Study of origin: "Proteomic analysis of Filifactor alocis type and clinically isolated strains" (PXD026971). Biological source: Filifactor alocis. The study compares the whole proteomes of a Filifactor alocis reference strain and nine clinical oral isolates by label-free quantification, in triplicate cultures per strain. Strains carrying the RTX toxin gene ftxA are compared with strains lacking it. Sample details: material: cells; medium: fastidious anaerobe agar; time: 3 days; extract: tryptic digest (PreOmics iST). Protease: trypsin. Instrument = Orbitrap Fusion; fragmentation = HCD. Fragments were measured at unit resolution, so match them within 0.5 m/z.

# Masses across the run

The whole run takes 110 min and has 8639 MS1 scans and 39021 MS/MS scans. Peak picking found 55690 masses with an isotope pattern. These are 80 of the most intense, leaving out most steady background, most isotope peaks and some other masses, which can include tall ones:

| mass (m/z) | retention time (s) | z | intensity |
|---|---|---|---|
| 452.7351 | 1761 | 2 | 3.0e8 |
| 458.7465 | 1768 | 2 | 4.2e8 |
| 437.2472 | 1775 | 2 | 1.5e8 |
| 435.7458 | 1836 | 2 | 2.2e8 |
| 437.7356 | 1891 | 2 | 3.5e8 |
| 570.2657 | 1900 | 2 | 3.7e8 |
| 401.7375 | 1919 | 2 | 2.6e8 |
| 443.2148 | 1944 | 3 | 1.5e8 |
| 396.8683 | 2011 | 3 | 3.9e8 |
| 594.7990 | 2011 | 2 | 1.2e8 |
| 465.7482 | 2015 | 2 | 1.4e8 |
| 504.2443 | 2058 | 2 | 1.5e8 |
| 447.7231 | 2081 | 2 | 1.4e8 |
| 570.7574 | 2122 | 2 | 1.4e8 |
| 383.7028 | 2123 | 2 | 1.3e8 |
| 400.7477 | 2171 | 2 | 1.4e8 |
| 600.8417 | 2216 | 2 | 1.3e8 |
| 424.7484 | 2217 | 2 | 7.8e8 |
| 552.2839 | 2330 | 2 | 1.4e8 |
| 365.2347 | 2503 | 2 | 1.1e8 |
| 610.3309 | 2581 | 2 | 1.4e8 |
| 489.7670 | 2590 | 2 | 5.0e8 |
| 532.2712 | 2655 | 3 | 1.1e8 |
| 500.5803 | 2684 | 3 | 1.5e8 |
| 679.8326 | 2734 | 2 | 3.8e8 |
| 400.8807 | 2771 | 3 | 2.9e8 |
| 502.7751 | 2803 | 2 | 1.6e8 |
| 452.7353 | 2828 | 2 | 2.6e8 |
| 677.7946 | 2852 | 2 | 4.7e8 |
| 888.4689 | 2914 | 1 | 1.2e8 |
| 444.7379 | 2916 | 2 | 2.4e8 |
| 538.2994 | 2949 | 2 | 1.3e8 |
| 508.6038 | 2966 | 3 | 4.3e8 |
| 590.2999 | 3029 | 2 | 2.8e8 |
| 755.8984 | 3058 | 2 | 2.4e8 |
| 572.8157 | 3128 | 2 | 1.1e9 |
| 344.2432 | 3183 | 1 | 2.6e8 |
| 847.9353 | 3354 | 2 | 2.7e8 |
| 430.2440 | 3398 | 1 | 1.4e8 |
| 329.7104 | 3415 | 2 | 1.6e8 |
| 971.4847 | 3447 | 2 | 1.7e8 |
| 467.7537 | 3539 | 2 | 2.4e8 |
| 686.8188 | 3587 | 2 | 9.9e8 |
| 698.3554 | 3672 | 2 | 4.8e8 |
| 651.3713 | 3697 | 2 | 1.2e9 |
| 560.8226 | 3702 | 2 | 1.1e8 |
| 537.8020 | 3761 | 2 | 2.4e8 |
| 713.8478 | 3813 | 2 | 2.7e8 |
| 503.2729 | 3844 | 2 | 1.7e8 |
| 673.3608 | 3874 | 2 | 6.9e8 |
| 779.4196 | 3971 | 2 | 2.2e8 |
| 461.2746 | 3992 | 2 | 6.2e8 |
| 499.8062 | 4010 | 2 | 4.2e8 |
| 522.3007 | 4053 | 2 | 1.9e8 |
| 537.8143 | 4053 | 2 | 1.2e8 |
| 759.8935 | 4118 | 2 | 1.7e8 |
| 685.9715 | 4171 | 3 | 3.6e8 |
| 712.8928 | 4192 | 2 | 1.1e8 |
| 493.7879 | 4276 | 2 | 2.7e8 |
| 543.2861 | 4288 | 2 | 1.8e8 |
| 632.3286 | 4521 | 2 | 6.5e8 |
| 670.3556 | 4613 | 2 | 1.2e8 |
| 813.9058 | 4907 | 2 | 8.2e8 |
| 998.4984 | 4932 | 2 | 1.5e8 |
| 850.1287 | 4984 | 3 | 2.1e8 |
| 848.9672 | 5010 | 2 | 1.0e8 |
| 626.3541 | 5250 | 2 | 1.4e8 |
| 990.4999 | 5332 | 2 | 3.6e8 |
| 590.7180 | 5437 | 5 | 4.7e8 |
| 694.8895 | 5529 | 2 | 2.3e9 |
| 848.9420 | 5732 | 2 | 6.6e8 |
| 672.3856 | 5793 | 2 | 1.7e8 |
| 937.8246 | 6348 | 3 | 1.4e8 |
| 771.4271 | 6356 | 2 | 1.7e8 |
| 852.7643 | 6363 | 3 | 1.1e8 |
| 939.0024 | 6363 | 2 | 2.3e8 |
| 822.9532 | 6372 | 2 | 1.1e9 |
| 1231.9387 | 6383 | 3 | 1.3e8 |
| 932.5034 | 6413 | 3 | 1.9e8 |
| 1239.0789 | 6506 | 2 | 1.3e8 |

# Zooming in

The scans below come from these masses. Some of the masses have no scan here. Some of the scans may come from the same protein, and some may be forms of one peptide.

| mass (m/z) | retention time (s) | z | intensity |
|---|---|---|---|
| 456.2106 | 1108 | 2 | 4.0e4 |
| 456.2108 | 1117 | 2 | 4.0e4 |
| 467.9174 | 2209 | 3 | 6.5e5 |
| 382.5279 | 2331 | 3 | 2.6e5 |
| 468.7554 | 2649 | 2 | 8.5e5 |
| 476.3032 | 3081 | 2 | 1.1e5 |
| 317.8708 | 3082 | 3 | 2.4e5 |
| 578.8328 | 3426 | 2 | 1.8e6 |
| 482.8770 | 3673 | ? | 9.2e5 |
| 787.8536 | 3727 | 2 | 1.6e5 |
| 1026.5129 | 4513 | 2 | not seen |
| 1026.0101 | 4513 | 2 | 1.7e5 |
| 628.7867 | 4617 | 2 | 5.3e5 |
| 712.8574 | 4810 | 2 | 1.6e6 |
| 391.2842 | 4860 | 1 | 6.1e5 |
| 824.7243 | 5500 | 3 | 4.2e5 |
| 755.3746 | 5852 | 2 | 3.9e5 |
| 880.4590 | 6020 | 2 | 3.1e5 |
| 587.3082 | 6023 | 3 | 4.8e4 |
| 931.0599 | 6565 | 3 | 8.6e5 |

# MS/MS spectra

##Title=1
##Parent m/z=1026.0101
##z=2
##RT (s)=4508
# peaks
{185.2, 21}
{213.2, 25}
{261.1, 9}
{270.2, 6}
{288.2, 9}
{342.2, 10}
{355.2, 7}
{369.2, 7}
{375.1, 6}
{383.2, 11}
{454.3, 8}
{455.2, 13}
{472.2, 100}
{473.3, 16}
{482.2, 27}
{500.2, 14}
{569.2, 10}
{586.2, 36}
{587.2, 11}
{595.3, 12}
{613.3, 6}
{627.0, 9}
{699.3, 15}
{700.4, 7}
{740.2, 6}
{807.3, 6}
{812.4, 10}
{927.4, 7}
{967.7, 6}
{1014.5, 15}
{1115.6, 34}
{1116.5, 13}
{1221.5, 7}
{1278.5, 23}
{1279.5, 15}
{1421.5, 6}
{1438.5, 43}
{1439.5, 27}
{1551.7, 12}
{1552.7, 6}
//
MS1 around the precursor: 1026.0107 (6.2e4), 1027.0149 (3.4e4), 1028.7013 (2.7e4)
Peptide call: IVEGTIC(cam)YTSDILNPNNK
Match confidence: confident
Protein: Pyruvate carboxylase (pyc, D6GSB6)
Peak assignments: 261.1: y2; 375.1: y3; 472.2: y4; 586.2: y5; 699.3: y6; 812.4: y7; 927.4: y8; 1014.5: y9; 1115.6: y10; 1278.5: y11; 1438.5: y12; 1551.7: y13; 213.2: b2; 342.2: b3; 500.2: b5; 613.3: b6; 454.3: y4-H2O; 455.2: y4-NH3; 569.2: y5-NH3; 1421.5: y12-NH3; 482.2: b5-H2O; 595.3: b6-H2O; 1221.5: b11-H2O; 185.2: a2; 473.3: y4 isotope; 587.2: y5 isotope; 700.4: y6 isotope; 1116.5: y10 isotope; 1279.5: y11 isotope; 1439.5: y12 isotope; 1552.7: y13 isotope

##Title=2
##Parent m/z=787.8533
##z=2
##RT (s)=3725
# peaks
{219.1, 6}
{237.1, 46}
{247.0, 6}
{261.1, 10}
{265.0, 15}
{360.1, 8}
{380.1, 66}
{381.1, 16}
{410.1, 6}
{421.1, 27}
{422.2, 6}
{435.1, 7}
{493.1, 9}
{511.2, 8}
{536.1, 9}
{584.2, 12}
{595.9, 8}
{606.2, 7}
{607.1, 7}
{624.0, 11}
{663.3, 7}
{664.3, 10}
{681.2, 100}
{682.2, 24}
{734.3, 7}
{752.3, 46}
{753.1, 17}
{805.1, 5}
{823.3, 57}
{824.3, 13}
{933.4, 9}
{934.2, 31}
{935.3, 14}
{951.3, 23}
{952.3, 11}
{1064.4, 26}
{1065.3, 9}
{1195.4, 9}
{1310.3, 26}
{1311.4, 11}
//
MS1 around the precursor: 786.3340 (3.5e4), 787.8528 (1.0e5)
Peptide call: TYDMLQAAPYC(cam)NK
Match confidence: confident
Protein: Pyruvate carboxylase (pyc, D6GSB6)
Peak assignments: 261.1: y2; 421.1: y3; 584.2: y4; 681.2: y5; 752.3: y6; 823.3: y7; 951.3: y8; 1064.4: y9; 1195.4: y10; 265.0: b2; 380.1: b3; 511.2: b4; 663.3: y5-H2O; 664.3: y5-NH3; 933.4: y8-H2O; 247.0: b2-H2O; 493.1: b4-H2O; 606.2: b5-H2O; 607.1: b5-NH3; 805.1: b7-H2O; 237.1: a2; 381.1: b3 isotope; 422.2: y3 isotope; 682.2: y5 isotope; 753.1: y6 isotope; 824.3: y7 isotope; 952.3: y8 isotope; 1065.3: y9 isotope

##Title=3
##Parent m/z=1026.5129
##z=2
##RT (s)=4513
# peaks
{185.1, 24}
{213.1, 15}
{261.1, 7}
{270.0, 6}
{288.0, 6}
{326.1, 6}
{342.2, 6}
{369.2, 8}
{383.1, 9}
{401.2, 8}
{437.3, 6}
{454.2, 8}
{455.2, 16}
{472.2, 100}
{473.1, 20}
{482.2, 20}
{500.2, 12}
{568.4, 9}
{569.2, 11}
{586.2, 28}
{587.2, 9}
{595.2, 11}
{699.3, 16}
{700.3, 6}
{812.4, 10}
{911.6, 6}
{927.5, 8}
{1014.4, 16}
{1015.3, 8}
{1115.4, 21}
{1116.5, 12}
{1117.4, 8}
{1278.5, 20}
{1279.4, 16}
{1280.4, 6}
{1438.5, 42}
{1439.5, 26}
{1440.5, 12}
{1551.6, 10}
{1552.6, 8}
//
Peptide call: IVEGTIC(cam)YTSDILNPNNK with an M+1 precursor
Match confidence: confident
Protein: Pyruvate carboxylase (pyc, D6GSB6)
Peak assignments: 261.1: y2; 472.2: y4; 586.2: y5; 699.3: y6; 812.4: y7; 927.5: y8; 1014.4: y9; 1115.4: y10; 1278.5: y11; 1438.5: y12; 1551.6: y13; 213.1: b2; 342.2: b3; 500.2: b5; 454.2: y4-H2O; 455.2: y4-NH3; 568.4: y5-H2O; 569.2: y5-NH3; 482.2: b5-H2O; 595.2: b6-H2O; 185.1: a2; 473.1: y4 isotope; 587.2: y5 isotope; 700.3: y6 isotope; 1015.3: y9 isotope; 1116.5: y10 isotope; 1279.4: y11 isotope; 1439.5: y12 isotope; 1552.6: y13 isotope

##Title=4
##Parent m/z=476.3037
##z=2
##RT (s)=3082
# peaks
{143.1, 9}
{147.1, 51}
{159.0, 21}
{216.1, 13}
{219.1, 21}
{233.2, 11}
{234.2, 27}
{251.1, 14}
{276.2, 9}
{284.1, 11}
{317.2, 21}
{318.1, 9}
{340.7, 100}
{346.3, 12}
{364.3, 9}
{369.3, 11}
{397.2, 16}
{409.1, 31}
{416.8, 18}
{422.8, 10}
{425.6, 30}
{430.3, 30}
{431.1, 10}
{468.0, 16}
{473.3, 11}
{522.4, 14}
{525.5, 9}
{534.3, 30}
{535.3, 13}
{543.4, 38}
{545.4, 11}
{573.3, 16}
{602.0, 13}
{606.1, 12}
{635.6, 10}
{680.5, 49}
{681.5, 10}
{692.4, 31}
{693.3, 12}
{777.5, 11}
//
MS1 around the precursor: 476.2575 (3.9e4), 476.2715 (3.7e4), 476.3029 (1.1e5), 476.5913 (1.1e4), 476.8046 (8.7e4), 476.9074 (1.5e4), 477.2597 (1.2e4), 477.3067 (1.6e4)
Peptide call: TGIHILGIK
Match confidence: confident
Protein: Pyruvate carboxylase (pyc, D6GSB6)
Peak assignments: 147.1: y1; 317.2: y3; 430.3: y4; 543.4: y5; 680.5: y6; 340.7: y6++; 397.2: y7++; 425.6: y8++; 159.0: b2; 409.1: b4; 522.4: b5; 692.4: b7; 431.1: y4 isotope; 681.5: y6 isotope; 693.3: b7 isotope

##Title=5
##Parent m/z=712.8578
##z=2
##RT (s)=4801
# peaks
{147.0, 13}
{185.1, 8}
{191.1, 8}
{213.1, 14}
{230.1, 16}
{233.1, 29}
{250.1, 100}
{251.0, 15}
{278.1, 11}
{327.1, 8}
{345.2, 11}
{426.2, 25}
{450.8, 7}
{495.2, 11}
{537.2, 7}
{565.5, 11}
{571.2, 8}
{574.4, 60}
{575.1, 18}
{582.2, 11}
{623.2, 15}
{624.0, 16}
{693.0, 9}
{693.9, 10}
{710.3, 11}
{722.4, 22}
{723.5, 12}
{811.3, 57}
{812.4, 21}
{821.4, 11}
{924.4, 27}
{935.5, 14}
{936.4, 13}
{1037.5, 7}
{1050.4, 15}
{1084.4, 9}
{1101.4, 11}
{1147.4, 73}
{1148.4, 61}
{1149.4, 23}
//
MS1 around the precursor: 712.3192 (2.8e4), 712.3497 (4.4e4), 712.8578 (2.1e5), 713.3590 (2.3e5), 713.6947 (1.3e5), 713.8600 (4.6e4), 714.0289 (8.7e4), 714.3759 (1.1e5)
Peptide call: NYPDNVVSEFIK
Match confidence: confident
Protein: Pyruvate carboxylase (pyc, D6GSB6)
Peak assignments: 147.0: y1; 623.2: y5; 722.4: y6; 821.4: y7; 935.5: y8; 1050.4: y9; 1147.4: y10; 574.4: y10++; 278.1: b2; 250.1: a2; 723.5: y6 isotope; 1148.4: y10 isotope

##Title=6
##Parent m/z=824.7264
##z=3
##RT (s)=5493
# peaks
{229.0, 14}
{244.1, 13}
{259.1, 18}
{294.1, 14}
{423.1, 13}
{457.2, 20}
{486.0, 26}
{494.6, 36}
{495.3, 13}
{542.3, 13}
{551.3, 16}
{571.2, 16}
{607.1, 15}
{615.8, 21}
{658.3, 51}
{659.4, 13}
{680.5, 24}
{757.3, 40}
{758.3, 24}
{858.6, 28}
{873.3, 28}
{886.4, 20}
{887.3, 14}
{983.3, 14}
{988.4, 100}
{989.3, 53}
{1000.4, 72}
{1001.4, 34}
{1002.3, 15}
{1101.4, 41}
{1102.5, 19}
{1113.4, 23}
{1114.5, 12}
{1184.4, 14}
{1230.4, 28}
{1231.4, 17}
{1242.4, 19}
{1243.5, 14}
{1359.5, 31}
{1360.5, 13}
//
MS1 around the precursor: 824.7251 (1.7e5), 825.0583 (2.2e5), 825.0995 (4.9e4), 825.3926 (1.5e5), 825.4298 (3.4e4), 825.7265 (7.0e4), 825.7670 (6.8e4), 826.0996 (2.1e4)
Peptide call: NTDRDTGLDLEELNEVSNYFK
Match confidence: confident
Protein: Pyruvate carboxylase (pyc, D6GSB6)
Peak assignments: 294.1: y2; 457.2: y3; 229.0: y3++; 571.2: y4; 658.3: y5; 757.3: y6; 886.4: y7; 1000.4: y8; 1113.4: y9; 1242.4: y10; 244.1: b4++; 873.3: b8; 988.4: b9; 494.6: b9++; 1101.4: b10; 551.3: b10++; 1230.4: b11; 615.8: b11++; 1359.5: b12; 680.5: b12++; 858.6: b15++; 983.3: y8-NH3; 542.3: b10-H2O++; 659.4: y5 isotope; 758.3: y6 isotope; 887.3: y7 isotope; 989.3: b9 isotope; 1001.4: y8 isotope; 1102.5: b10 isotope; 1114.5: y9 isotope; 1231.4: b11 isotope; 1243.5: y10 isotope; 1360.5: b12 isotope

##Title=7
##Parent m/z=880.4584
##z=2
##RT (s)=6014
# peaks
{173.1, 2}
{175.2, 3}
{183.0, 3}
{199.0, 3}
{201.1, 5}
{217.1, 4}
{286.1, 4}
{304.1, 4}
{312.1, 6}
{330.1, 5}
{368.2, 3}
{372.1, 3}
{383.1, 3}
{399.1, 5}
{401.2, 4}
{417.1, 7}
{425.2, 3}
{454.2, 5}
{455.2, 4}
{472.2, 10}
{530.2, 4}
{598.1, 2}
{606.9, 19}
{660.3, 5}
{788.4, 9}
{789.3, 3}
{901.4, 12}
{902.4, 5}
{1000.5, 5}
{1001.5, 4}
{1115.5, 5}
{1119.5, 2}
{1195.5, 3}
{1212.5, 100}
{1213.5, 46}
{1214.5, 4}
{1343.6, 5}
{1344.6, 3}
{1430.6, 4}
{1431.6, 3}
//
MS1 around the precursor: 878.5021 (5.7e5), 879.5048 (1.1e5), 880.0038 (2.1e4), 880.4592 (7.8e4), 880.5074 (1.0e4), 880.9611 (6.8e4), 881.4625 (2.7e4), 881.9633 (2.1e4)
Peptide call: LSESMPDVLQQMLLR
Match confidence: confident
Protein: Pyruvate carboxylase (pyc, D6GSB6)
Peak assignments: 175.2: y1; 401.2: y3; 660.3: y5; 788.4: y6; 901.4: y7; 1000.5: y8; 1115.5: y9; 1212.5: y10; 606.9: y10++; 1343.6: y11; 1430.6: y12; 201.1: b2; 330.1: b3; 417.1: b4; 1195.5: y10-NH3; 183.0: b2-H2O; 312.1: b3-H2O; 399.1: b4-H2O; 530.2: b5-H2O; 173.1: a2; 789.3: y6 isotope; 902.4: y7 isotope; 1001.5: y8 isotope; 1213.5: y10 isotope; 1344.6: y11 isotope; 1431.6: y12 isotope

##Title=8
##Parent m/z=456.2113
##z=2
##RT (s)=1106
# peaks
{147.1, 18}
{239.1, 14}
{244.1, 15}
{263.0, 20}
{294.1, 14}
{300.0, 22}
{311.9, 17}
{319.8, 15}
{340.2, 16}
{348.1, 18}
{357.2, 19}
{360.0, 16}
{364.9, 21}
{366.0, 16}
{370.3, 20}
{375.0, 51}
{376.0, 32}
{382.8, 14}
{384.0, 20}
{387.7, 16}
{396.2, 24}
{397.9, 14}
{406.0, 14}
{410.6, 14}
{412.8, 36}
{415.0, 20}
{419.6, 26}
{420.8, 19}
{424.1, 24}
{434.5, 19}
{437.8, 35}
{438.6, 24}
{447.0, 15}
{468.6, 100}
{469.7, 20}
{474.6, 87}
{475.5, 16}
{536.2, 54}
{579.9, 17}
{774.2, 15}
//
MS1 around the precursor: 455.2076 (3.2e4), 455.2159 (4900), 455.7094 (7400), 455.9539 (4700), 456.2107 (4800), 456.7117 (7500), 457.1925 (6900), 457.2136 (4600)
Peptide call: M(ox)DLSTNSK
Match confidence: possible
Protein: Pyruvate carboxylase (pyc, D6GSB6), if the peptide is right
Peak assignments: 147.1: y1; 536.2: y5; 382.8: y7++; 263.0: b2; 348.1: y3 or a3

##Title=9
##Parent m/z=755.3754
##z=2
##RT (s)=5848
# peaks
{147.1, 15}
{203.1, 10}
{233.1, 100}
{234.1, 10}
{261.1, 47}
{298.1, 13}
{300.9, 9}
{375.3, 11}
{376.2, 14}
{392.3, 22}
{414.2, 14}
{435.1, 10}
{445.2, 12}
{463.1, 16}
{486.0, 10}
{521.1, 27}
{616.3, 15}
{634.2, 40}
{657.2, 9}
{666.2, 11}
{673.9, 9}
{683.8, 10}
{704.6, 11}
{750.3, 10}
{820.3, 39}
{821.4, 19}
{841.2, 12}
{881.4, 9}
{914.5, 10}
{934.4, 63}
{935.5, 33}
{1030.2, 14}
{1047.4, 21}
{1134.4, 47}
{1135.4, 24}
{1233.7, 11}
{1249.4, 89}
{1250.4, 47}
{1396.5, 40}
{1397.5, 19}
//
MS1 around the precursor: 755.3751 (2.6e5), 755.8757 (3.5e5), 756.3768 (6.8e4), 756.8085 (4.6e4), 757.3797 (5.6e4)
Peptide call: IFDSLNWLENMK
Match confidence: confident
Protein: Pyruvate carboxylase (pyc, D6GSB6)
Peak assignments: 147.1: y1; 392.3: y3; 521.1: y4; 634.2: y5; 820.3: y6; 934.4: y7; 1047.4: y8; 1134.4: y9; 1249.4: y10; 1396.5: y11; 261.1: b2; 376.2: b3; 463.1: b4; 445.2: b4-H2O; 233.1: a2; 435.1: a4; 616.3: y5-H2O or y10-H2O++; 821.4: y6 isotope; 935.5: y7 isotope; 1135.4: y9 isotope; 1250.4: y10 isotope; 1397.5: y11 isotope

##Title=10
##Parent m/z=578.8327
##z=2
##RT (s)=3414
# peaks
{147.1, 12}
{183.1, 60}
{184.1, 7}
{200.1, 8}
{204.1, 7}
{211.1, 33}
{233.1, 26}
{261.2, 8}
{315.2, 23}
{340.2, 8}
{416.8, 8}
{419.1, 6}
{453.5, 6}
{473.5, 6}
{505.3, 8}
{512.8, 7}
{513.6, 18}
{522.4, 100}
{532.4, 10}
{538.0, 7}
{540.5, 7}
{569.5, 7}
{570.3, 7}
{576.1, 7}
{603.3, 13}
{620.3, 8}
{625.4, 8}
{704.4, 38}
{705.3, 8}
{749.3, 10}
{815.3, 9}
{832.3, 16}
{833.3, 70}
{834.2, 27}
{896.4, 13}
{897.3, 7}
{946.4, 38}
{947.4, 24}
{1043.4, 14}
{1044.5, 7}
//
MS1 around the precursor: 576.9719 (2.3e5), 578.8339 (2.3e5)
Peptide call: LPIETALNTGK
Match confidence: confident
Protein: Pyruvate carboxylase (pyc, D6GSB6)
Peak assignments: 147.1: y1; 204.1: y2; 419.1: y4; 532.4: y5; 603.3: y6; 704.4: y7; 833.3: y8; 946.4: y9; 1043.4: y10; 522.4: y10++; 211.1: b2; 625.4: b6; 815.3: y8-H2O; 183.1: a2; 705.3: y7 isotope; 834.2: y8 isotope; 947.4: y9 isotope; 1044.5: y10 isotope

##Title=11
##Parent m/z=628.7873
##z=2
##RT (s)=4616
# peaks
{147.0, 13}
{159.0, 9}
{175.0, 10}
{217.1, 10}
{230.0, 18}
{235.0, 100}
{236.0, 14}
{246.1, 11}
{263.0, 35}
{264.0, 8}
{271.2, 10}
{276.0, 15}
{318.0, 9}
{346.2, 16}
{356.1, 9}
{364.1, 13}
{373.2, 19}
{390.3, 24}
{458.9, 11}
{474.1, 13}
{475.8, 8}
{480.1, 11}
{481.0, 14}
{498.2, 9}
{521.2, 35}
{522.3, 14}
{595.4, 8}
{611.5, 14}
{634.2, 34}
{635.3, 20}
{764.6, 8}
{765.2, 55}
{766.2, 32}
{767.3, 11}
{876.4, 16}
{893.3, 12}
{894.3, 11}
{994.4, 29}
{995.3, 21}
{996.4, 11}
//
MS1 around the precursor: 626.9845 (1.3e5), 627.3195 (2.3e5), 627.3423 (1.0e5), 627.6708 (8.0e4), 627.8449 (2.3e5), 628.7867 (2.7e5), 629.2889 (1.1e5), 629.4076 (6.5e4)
Peptide call: DFTQMIMNEK
Match confidence: confident
Protein: Pyruvate carboxylase (pyc, D6GSB6)
Peak assignments: 147.0: y1; 276.0: y2; 521.2: y4; 634.2: y5; 765.2: y6; 893.3: y7; 994.4: y8; 263.0: b2; 364.1: b3; 373.2: y3-NH3; 346.2: b3-H2O; 474.1: b4-H2O; 235.0: a2; 522.3: y4 isotope; 766.2: y6 isotope; 995.3: y8 isotope

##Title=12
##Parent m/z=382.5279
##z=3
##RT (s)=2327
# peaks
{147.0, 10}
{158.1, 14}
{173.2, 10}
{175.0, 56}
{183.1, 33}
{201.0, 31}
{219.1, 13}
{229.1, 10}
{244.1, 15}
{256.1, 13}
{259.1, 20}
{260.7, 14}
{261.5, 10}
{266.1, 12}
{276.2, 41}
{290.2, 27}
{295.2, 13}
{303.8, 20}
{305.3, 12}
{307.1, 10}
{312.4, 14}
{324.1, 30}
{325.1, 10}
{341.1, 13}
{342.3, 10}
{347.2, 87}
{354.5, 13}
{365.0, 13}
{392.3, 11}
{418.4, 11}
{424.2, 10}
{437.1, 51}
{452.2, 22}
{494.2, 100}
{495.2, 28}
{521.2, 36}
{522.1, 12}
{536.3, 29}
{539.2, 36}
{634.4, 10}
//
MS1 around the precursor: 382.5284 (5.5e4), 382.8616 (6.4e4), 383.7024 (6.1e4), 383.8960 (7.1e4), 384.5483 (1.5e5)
Peptide call: DAHQSLFATR
Match confidence: probable
Protein: Pyruvate carboxylase (pyc, D6GSB6)
Peak assignments: 175.0: y1; 276.2: y2; 347.2: y3; 494.2: y4; 324.1: b3; 452.2: b4; 539.2: b5; 158.1: y1-NH3; 521.2: b5-H2O; 495.2: y4 isotope; 522.1: b5-H2O isotope

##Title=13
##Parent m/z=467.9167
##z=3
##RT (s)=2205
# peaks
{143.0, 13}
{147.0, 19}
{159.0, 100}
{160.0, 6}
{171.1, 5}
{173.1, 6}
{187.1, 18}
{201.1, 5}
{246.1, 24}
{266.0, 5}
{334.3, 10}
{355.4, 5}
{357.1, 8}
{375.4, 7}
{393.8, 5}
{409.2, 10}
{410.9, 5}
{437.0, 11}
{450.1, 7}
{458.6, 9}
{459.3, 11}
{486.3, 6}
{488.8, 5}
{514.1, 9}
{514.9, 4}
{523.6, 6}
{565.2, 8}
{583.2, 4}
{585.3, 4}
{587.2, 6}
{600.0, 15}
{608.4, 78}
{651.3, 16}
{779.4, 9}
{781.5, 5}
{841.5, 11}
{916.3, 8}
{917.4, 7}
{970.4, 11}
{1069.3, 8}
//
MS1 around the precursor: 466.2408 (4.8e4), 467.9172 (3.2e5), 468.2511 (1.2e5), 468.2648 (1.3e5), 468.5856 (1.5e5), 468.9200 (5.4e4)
Peptide call: SVGLEHKFEEVK
Match confidence: confident
Protein: Pyruvate carboxylase (pyc, D6GSB6)
Peak assignments: 147.0: y1; 246.1: y2; 651.3: y5; 779.4: y6; 916.3: y7; 458.6: y7++; 608.4: y10++; 187.1: b2; 159.0: a2; 514.1: b9++ or y8-H2O++

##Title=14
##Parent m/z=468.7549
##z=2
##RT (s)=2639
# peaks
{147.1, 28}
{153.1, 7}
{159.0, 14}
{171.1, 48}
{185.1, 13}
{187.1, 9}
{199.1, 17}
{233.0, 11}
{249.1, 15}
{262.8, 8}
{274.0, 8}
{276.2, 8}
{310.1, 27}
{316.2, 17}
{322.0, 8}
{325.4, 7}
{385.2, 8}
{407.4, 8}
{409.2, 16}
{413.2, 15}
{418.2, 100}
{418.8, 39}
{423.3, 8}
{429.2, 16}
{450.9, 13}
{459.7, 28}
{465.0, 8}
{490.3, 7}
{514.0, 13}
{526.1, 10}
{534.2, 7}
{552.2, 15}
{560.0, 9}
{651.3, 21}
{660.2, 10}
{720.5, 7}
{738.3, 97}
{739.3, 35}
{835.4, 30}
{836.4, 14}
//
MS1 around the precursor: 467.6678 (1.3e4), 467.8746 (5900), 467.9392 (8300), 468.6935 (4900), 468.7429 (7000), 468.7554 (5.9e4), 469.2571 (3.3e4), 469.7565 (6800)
Peptide call: TPSVEIYK
Match confidence: confident
Protein: Pyruvate carboxylase (pyc, D6GSB6)
Peak assignments: 147.1: y1; 310.1: y2; 423.3: y3; 552.2: y4; 651.3: y5; 738.3: y6; 835.4: y7; 418.2: y7++; 199.1: b2; 385.2: b4; 514.0: b5; 534.2: y4-H2O; 720.5: y6-H2O; 171.1: a2; 459.7: precursor-H2O++; 739.3: y6 isotope; 836.4: y7 isotope

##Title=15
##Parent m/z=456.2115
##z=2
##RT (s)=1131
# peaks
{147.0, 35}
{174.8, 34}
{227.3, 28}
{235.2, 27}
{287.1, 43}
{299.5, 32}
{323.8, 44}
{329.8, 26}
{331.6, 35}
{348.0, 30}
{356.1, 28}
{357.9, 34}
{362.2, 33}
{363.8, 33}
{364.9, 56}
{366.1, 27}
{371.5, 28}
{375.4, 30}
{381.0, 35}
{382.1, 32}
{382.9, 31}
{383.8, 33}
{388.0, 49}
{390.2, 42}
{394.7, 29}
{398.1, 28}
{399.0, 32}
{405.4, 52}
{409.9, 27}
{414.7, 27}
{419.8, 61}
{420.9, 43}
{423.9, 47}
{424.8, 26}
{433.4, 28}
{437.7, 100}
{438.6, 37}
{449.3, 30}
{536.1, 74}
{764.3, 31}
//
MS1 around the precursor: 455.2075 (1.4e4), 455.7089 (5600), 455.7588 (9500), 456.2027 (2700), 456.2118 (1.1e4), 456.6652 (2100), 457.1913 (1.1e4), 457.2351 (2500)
Peptide call: M(ox)DLSTNSK
Match confidence: likely
Protein: Pyruvate carboxylase (pyc, D6GSB6), if the peptide is right
Peak assignments: 147.0: y1; 449.3: y4; 536.1: y5; 764.3: y7; 235.2: a2; 348.0: y3 or a3

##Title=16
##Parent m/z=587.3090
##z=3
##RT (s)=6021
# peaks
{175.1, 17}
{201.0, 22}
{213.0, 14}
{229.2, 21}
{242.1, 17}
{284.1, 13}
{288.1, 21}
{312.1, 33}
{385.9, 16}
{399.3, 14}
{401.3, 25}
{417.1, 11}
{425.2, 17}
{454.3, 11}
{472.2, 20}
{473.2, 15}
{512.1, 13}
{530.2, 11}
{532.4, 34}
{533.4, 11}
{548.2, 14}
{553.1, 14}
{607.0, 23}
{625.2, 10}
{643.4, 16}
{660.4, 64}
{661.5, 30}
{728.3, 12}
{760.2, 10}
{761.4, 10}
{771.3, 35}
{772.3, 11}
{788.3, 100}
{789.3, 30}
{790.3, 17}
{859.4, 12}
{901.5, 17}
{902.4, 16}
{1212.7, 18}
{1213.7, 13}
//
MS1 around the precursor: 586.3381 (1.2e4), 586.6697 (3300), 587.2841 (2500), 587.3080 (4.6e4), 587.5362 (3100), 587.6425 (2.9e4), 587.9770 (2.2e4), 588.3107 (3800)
Same neutral mass as scan 7, in a different charge state and at about the same time. Shared peaks include scan 7's b4, y1, y3, y5, y6, y7, y10 and y10++.
Peptide call: LSESMPDVLQQMLLR
Match confidence: confident
Protein: Pyruvate carboxylase (pyc, D6GSB6)
Peak assignments: 175.1: y1; 288.1: y2; 401.3: y3; 532.4: y4; 660.4: y5; 788.3: y6; 901.5: y7; 1212.7: y10; 607.0: y10++; 201.0: b2; 417.1: b4; 548.2: b5; 760.2: b7; 859.4: b8; 312.1: b3-H2O; 530.2: b5-H2O; 771.3: y13-H2O++ or y6-NH3; 533.4: y4 isotope; 661.5: y5 isotope; 789.3: y6 isotope; 1213.7: y10 isotope

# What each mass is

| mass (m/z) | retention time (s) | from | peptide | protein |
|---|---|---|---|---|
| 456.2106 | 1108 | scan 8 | M(ox)DLSTNSK (uncertain) | pyc, if the peptide is right |
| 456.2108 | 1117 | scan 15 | M(ox)DLSTNSK (uncertain) | pyc, if the peptide is right |
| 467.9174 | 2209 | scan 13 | SVGLEHKFEEVK | pyc |
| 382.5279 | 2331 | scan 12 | DAHQSLFATR | pyc |
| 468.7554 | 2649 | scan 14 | TPSVEIYK | pyc |
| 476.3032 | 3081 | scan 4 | TGIHILGIK | pyc |
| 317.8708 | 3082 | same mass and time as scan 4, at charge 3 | TGIHILGIK | pyc |
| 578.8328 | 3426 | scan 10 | LPIETALNTGK | pyc |
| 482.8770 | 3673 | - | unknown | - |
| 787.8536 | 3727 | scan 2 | TYDMLQAAPYC(cam)NK | pyc |
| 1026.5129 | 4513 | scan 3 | IVEGTIC(cam)YTSDILNPNNK with an M+1 precursor | pyc |
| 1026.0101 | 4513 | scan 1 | IVEGTIC(cam)YTSDILNPNNK | pyc |
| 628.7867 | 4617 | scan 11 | DFTQMIMNEK | pyc |
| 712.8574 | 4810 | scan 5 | NYPDNVVSEFIK | pyc |
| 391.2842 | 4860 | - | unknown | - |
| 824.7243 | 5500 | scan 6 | NTDRDTGLDLEELNEVSNYFK | pyc |
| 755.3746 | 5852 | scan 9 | IFDSLNWLENMK | pyc |
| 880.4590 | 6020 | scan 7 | LSESMPDVLQQMLLR | pyc |
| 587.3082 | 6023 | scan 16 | LSESMPDVLQQMLLR | pyc |
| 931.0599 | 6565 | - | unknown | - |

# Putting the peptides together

- Scans 1, 2, 3, 4, 5, 6, 7, 9, 10, 11, 12, 13, 14 and 16: 12 peptides of Pyruvate carboxylase (pyc, D6GSB6). These scans cover residues 519-528, 539-548, 551-563, 597-611, 620-631, 643-683, 700-708, 785-805, 820-827 and 844-855 of its 1142 residues. Scans 8 and 15 may belong here too.